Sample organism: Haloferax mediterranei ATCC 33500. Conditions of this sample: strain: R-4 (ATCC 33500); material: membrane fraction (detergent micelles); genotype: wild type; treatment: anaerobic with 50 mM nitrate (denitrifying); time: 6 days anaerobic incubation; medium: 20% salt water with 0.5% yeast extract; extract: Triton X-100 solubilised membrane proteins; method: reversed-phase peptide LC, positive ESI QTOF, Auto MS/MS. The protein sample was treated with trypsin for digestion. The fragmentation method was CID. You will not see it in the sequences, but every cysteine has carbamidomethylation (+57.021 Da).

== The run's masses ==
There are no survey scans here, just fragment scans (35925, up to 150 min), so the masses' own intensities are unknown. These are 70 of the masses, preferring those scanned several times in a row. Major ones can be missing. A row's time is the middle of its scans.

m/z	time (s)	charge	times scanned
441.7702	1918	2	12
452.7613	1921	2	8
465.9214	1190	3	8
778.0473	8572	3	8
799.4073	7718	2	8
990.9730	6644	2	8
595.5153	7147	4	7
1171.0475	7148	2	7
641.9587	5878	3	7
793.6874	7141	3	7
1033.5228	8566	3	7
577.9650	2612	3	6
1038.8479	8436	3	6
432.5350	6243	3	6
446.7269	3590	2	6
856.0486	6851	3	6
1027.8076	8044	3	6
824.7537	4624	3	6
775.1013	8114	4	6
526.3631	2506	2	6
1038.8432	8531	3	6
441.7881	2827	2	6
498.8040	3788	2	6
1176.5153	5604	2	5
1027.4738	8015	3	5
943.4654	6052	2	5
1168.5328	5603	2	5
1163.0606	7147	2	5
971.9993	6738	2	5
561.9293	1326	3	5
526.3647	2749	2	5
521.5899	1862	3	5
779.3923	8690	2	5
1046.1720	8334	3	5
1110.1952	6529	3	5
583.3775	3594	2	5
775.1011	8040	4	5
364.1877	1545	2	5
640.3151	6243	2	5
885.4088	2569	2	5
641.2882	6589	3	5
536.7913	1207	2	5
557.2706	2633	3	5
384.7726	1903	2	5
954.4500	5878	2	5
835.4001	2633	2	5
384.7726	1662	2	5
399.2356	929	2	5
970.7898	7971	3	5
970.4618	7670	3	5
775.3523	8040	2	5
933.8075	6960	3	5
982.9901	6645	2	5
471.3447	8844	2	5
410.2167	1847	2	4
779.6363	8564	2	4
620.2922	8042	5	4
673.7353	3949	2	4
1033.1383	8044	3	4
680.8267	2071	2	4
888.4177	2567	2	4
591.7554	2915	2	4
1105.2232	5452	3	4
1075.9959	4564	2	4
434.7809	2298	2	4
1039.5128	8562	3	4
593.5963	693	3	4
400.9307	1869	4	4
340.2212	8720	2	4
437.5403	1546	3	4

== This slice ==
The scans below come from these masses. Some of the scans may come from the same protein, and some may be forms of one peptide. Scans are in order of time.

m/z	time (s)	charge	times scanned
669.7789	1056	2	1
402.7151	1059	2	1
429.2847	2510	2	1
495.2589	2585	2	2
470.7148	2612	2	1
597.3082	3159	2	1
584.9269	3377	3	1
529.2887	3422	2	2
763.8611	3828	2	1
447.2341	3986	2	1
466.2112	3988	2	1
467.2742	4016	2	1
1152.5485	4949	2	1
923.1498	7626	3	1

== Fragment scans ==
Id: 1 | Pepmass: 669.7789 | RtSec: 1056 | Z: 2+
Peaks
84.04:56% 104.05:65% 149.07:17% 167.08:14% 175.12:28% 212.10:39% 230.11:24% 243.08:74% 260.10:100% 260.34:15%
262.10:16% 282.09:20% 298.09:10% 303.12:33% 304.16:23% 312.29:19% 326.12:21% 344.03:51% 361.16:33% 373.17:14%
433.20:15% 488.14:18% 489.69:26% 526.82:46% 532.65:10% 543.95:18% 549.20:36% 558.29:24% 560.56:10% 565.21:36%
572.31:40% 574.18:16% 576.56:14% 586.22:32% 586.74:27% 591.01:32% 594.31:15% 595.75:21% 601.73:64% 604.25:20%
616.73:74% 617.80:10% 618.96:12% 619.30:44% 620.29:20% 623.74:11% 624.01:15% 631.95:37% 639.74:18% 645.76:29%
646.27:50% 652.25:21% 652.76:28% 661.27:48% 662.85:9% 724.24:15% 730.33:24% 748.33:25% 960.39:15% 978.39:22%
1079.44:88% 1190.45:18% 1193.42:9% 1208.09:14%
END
Fragment ions: 175.12 y1 +R; 304.16 y2 +E; 433.20 y3 +E; 619.30 y5 +SV; 748.33 y6 +E; 978.39 y8 +DD; 489.69 y8^2; 1079.44 y9 +T; 604.25 y10^2 +Q; 260.10 b2 +MQ; 361.16 b3 +T; 730.33 y6-H2O; 960.39 y8-H2O; 1190.45 y10-NH3; 595.75 y10-NH3^2; 243.08 b2-NH3; 574.18 b5-NH3; 661.27 p-NH3^2; 84.04 Imm-E-H2O; 104.05 Imm-M
Ranking:
1) MQTDDESVEER (confident)
From: Phosphodiesterase (HFX_1589, I3R4Y5)

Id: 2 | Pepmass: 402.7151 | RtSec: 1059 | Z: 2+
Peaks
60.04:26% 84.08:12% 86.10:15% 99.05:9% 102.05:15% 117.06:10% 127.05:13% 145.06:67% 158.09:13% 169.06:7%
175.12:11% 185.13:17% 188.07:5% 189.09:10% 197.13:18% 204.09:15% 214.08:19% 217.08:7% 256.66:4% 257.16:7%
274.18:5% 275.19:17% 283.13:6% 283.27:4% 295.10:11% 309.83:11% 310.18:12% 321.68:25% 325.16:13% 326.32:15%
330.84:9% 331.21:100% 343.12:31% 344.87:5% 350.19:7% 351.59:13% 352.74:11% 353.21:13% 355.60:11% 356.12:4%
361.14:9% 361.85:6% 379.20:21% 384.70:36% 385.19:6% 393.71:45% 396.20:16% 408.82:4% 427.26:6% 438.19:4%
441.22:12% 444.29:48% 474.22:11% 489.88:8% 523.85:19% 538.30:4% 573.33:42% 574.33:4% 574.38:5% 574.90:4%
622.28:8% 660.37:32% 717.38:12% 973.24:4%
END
Fragment ions: 175.12 y1 +R; 274.18 y2 +V; 331.21 y3 +G; 444.29 y4 +L; 573.33 y5 +E; 660.37 y6 +S; 717.38 y7 +G; 145.06 b2 +SG; 361.14 b4 +SE; 474.22 b5 +L; 158.09 y1-NH3; 257.16 y2-NH3; 427.26 y4-NH3; 321.68 y6-H2O^2; 350.19 y7-H2O^2; 214.08 b3-H2O; 343.12 b4-H2O; 60.04 a1; 117.06 a2; 393.71 p-H2O^2; 189.09 int(SE-CO); 217.08 int(SE); 86.10 Imm-L/I; 102.05 Imm-E
Ranking:
1) SGSELGVR (confident)
From: Phosphodiesterase (HFX_1589, I3R4Y5)

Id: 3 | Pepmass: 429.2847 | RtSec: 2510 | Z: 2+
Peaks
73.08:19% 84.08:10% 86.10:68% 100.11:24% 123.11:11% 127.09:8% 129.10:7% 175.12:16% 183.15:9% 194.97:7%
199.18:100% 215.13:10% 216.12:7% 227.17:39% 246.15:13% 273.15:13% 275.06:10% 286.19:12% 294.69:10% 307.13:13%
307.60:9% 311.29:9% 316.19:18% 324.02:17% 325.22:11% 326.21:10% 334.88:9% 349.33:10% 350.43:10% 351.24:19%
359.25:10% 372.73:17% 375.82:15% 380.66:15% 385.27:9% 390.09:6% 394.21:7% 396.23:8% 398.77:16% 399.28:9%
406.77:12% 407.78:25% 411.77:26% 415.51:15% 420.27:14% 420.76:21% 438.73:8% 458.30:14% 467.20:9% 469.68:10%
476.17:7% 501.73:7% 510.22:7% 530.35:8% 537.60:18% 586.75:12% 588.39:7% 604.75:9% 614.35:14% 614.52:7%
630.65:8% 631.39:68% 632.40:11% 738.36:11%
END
Fragment ions: 175.12 y1 +R; 246.15 y2 +A; 359.25 y3 +L; 631.39 y5 +TK[Carbamyl]; 372.73 y6^2 +L; 227.17 b2 +LL; 614.35 y5-NH3; 199.18 a2; 420.27 p-H2O^2; 420.76 p-NH3^2; 86.10 Imm-L/I
Ranking:
1) LLTK[Carbamyl]LAR (fairly confident)
From: Short chain fatty acids transporter (atoE, I3R0K8)

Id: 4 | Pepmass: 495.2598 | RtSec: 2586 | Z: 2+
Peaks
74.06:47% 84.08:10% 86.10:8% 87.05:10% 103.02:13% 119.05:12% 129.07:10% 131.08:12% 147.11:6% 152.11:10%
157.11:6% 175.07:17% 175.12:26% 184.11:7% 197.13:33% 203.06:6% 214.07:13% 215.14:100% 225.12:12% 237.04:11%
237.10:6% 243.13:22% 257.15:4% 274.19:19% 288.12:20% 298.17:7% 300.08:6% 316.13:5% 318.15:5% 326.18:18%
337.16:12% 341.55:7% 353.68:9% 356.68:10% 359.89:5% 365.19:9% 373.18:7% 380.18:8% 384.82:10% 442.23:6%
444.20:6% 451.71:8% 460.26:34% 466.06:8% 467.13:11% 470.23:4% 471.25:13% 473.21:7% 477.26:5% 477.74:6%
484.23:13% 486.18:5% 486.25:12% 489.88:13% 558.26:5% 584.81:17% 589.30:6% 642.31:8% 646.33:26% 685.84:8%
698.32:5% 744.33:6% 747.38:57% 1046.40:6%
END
Fragment ions: 175.12 y1 +R; 274.19 y2 +V; 460.26 y3 +W; 589.30 y4 +E; 646.33 y5 +G; 747.38 y6 +T; 243.13 b2 +EI; 157.11 y1-H2O; 365.19 y6-H2O^2; 326.18 b3-H2O; 698.32 b6-H2O; 215.14 a2; 486.25 p-H2O^2; 288.12 int(TGE); 316.13 int(EW); 74.06 Imm-T; 86.10 Imm-L/I
Ranking:
1) EITGEWVR (confident)
From: Aldo/keto reductase (HFX_1958, I3R5Z4)

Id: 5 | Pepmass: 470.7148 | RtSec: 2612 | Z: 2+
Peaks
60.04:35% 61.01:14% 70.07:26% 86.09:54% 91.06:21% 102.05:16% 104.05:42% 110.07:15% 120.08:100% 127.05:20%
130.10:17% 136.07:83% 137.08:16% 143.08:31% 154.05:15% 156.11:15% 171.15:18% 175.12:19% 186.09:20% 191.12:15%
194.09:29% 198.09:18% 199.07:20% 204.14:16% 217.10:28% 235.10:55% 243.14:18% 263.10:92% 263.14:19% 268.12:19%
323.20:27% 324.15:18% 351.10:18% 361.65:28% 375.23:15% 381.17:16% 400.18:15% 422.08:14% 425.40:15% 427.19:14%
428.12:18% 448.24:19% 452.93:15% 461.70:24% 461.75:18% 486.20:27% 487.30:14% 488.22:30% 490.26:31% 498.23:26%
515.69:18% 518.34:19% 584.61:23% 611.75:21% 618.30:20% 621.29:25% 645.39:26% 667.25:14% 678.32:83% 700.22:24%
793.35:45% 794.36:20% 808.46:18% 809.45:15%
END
Fragment ions: 175.12 y1 +R; 375.23 y3 +SL; 490.26 y4 +D; 621.29 y5 +M; 678.32 y6 +G; 793.35 y7 +D; 263.10 b2 +FD; 235.10 a2; 461.70 p-H2O^2; 60.04 Imm-S; 86.09 Imm-L/I; 104.05 Imm-M; 120.08 Imm-F
Ranking:
1) FDGMDSLR (confident)
From: Aldo/keto reductase (HFX_1958, I3R5Z4)

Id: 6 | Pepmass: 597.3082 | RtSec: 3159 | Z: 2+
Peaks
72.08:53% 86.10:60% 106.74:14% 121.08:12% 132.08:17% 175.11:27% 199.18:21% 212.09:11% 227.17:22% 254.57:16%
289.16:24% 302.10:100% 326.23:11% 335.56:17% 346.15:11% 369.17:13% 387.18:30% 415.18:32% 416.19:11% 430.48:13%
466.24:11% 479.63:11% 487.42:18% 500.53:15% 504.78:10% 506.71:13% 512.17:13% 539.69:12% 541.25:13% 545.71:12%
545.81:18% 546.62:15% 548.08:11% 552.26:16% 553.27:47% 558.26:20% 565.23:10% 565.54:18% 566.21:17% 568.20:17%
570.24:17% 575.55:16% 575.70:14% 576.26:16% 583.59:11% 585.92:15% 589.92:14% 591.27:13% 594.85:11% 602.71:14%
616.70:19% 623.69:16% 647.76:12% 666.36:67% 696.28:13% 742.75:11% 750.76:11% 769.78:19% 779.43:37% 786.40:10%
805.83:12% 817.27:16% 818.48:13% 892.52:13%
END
Fragment ions: 466.24 y4; 553.27 y5 +S; 666.36 y6 +I; 779.43 y7 +I; 892.52 y8 +I; 302.10 b3 +ADD; 415.18 b4 +I; 86.10 Imm-L/I
Ranking:
1) ADDIIISAGYR (fairly confident)
From: AMP-dependent synthetase (acs, I3R3Z5)

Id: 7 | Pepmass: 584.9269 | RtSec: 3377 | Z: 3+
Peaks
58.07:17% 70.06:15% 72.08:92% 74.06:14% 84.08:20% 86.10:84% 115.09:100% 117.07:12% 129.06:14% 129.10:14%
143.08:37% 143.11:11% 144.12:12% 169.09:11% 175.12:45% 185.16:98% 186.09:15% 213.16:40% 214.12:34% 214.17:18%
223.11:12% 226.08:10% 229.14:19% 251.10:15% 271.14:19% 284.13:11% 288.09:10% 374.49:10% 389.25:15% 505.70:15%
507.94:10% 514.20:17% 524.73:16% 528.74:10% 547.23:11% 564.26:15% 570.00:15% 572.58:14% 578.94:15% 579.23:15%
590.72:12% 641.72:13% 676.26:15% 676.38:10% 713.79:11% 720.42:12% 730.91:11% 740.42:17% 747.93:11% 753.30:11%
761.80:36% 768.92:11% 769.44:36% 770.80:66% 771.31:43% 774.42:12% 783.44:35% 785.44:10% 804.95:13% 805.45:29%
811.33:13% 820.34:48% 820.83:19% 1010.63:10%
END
Fragment ions: -
Ranking: unknown

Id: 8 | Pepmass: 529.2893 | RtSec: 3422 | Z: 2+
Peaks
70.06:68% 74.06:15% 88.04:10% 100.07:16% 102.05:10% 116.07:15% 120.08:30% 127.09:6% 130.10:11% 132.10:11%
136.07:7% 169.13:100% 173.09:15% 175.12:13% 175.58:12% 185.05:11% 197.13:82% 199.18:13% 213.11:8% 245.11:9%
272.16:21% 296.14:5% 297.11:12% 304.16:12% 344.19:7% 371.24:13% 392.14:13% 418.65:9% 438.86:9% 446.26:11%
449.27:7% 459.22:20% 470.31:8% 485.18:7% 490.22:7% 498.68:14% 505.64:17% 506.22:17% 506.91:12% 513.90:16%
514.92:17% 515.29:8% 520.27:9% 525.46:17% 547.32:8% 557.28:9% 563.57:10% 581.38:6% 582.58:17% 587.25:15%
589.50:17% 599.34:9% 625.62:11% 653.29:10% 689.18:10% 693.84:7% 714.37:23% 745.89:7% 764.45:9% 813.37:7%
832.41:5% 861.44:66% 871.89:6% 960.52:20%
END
Fragment ions: 175.12 y1 +R; 272.16 y2 +P; 371.24 y3 +V; 470.31 y4 +V; 599.34 y5 +E; 714.37 y6 +D; 861.44 y7 +F; 960.52 y8 +V; 197.13 b2 +PV; 344.19 b3 +F; 459.22 b4 +D; 169.13 a2; 520.27 p-H2O^2; 392.14 int(FDE); 70.06 Imm-P; 88.04 Imm-D; 102.05 Imm-E; 120.08 Imm-F
Ranking:
1) PVFDEVVPR (confident)
From: Phosphodiesterase (HFX_1589, I3R4Y5)

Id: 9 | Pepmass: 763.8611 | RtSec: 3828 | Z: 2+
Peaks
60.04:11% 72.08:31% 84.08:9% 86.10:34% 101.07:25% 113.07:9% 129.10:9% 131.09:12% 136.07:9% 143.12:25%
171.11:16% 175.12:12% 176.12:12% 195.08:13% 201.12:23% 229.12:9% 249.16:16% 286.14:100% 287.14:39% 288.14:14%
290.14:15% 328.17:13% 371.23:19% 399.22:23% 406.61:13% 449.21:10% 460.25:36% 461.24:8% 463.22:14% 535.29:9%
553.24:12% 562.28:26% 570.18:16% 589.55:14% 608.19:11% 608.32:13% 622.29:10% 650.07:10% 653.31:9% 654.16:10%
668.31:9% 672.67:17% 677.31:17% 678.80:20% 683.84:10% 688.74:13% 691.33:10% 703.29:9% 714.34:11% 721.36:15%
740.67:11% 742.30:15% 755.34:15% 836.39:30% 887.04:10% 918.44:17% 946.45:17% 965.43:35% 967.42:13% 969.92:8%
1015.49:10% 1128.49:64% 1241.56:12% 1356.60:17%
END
Fragment ions: 175.12 y1 +R; 290.14 y2 +D; 460.25 y4 +GI; 721.36 y6 +NF; 836.39 y7 +D; 965.43 y8 +E; 1128.49 y9 +Y; 1241.56 y10 +L; 1356.60 y11 +D; 678.80 y11^2; 714.34 y12^2 +A; 171.11 b2 +VA; 286.14 b3 +D; 399.22 b4 +L; 562.28 b5 +Y; 691.33 b6 +E; 143.12 a2; 371.23 a4; 755.34 p-NH3^2; 463.22 int(ADLY); 72.08 Imm-V; 86.10 Imm-L/I
Ranking:
1) VADLYEDNFGIDR (confident)
From: Aldo/keto reductase (HFX_1958, I3R5Z4)

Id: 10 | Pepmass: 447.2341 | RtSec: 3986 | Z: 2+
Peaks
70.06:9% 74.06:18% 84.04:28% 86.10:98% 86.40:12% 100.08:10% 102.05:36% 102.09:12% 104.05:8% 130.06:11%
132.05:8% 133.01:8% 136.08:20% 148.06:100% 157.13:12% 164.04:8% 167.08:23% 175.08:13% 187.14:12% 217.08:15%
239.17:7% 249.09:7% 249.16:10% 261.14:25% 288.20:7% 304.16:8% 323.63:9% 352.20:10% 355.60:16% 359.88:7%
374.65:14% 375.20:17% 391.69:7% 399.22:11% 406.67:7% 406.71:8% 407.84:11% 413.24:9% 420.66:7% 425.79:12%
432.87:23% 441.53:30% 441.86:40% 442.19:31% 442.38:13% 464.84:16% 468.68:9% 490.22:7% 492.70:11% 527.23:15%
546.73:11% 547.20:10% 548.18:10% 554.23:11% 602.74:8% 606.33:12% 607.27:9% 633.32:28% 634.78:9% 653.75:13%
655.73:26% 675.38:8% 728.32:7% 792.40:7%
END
Fragment ions: 148.06 y1 +E; 261.14 y2 +L; 413.24 b4; 633.32 b6 +GY; 157.13 a2; 86.10 Imm-L/I; 102.05 Imm-E; 136.08 Imm-Y
Ranking:
1) LADLGYLE (doubtful)
From: Phosphodiesterase (HFX_1589, I3R4Y5), if the peptide is right

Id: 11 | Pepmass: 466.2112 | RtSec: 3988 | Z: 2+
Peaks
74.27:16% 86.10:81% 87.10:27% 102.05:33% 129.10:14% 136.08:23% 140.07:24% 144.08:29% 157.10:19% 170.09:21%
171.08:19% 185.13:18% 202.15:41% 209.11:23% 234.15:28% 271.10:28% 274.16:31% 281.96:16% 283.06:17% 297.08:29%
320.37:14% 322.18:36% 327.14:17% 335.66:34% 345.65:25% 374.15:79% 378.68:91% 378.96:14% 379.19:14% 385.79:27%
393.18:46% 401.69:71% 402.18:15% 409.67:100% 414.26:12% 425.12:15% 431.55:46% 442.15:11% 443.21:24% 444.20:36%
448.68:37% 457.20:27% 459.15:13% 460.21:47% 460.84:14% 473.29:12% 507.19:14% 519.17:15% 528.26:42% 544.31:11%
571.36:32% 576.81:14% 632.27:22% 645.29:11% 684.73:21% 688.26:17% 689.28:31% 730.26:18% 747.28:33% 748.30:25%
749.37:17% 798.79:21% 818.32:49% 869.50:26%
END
Fragment ions: -
Ranking: no confident match

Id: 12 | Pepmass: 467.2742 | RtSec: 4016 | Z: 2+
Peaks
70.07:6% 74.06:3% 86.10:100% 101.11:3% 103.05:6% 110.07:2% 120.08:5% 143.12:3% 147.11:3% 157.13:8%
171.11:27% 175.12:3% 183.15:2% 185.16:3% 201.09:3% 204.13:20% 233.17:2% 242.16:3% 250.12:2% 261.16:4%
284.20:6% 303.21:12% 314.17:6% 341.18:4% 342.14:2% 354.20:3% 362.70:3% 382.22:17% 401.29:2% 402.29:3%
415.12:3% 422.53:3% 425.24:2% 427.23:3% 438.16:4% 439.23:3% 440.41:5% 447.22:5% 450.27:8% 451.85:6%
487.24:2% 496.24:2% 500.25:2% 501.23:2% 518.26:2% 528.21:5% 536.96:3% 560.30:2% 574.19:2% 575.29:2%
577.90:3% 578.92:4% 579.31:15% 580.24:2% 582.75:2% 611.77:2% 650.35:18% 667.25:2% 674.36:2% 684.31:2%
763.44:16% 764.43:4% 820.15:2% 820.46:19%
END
Fragment ions: 147.11 y1 +K; 204.13 y2 +G; 450.27 y4 +FV; 579.31 y5 +E; 650.35 y6 +A; 763.44 y7 +L; 382.22 y7^2; 820.46 y8 +G; 171.11 b2 +LG; 284.20 b3 +L; 143.12 a2; 201.09 int(AE); 86.10 Imm-L/I; 101.11 Imm-K; 120.08 Imm-F
Ranking:
1) LGLAEFVGK (confident)
From: Phosphodiesterase (HFX_1589, I3R4Y5)

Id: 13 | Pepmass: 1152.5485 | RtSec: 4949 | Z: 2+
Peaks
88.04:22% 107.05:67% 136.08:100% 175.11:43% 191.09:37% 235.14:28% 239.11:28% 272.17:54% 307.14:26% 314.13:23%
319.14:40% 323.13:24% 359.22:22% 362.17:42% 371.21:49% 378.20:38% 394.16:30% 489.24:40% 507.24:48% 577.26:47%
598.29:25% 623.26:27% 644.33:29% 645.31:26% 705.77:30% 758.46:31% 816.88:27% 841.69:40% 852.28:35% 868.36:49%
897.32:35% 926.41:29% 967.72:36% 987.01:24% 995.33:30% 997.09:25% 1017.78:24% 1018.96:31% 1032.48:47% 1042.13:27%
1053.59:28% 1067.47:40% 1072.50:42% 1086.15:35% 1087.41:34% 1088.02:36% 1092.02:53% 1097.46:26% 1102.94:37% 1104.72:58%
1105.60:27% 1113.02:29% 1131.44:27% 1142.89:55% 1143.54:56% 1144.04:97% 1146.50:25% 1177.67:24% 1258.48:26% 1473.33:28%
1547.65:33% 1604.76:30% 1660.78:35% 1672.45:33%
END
Fragment ions: 175.11 y1 +R; 272.17 y2 +P; 1088.02 y19^2; 394.16 b3 +ETY; 507.24 b4 +I; 1032.48 b9; 1547.65 b14; 1660.78 b15 +I; 489.24 b4-H2O; 1143.54 p-H2O^2; 1144.04 p-NH3^2; 378.20 int(TYI); 88.04 Imm-D; 136.08 Imm-Y
Ranking:
1) ETYIHGPYADDAVDILCVPR (fairly confident)
From: Phosphodiesterase (HFX_1589, I3R4Y5)

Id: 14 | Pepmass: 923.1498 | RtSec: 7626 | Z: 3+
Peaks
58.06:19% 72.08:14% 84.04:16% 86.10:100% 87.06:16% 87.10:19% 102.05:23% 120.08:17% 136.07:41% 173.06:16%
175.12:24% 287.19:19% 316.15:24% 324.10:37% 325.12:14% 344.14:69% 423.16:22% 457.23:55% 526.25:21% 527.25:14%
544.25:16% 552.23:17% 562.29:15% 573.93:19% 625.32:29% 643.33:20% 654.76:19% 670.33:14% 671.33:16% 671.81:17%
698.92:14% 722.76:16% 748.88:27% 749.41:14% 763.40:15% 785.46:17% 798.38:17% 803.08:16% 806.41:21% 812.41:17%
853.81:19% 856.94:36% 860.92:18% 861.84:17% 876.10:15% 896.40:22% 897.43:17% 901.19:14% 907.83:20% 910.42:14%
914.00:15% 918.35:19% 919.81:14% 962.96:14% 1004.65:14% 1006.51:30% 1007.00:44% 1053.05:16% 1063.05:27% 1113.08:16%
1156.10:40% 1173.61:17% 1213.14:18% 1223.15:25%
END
Fragment ions: 175.12 y1 +R; 806.41 y14^2; 856.94 y15^2 +T; 1006.51 y18^2 +DAL; 1063.05 y19^2 +L; 1156.10 y21^2 +SV; 344.14 b3 +DDI; 457.23 b4 +I; 544.25 b5 +S; 643.33 b6 +V; 526.25 b5-H2O; 625.32 b6-H2O; 316.15 a3; 72.08 Imm-V; 84.04 Imm-E-H2O; 86.10 Imm-L/I; 120.08 Imm-F
Ranking:
1) DDIISVLDALTDPEGRPVFDEVVPR (fairly confident)
From: Phosphodiesterase (HFX_1589, I3R4Y5)

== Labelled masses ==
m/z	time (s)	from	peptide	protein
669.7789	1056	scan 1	MQTDDESVEER	Phosphodiesterase (I3R4Y5)
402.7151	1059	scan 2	SGSELGVR	Phosphodiesterase (I3R4Y5)
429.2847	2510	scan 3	LLTK[Carbamyl]LAR	atoE
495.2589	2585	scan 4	EITGEWVR	Aldo/keto reductase (I3R5Z4)
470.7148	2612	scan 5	FDGMDSLR	Aldo/keto reductase (I3R5Z4)
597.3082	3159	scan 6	ADDIIISAGYR	acs
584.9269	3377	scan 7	unlabelled	-
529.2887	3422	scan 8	PVFDEVVPR	Phosphodiesterase (I3R4Y5)
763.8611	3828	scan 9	VADLYEDNFGIDR	Aldo/keto reductase (I3R5Z4)
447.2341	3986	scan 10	LADLGYLE (only a guess)	Phosphodiesterase (I3R4Y5), if the peptide is right
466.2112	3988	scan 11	unlabelled	-
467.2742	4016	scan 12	LGLAEFVGK	Phosphodiesterase (I3R4Y5)
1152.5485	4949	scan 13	ETYIHGPYADDAVDILCVPR	Phosphodiesterase (I3R4Y5)
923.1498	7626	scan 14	DDIISVLDALTDPEGRPVFDEVVPR	Phosphodiesterase (I3R4Y5)

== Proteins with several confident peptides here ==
- Scans 1, 2, 8, 12, 13 and 14: 6 peptides of Phosphodiesterase (HFX_1589, I3R4Y5). These scans cover residues 326-334, 359-366, 388-432 and 522-532 of its 540 residues. Scan 10 may belong here too.
- Scans 4, 5 and 9: 3 peptides of Aldo/keto reductase (HFX_1958, I3R5Z4). These scans cover residues 101-108 and 312-332 of its 357 residues.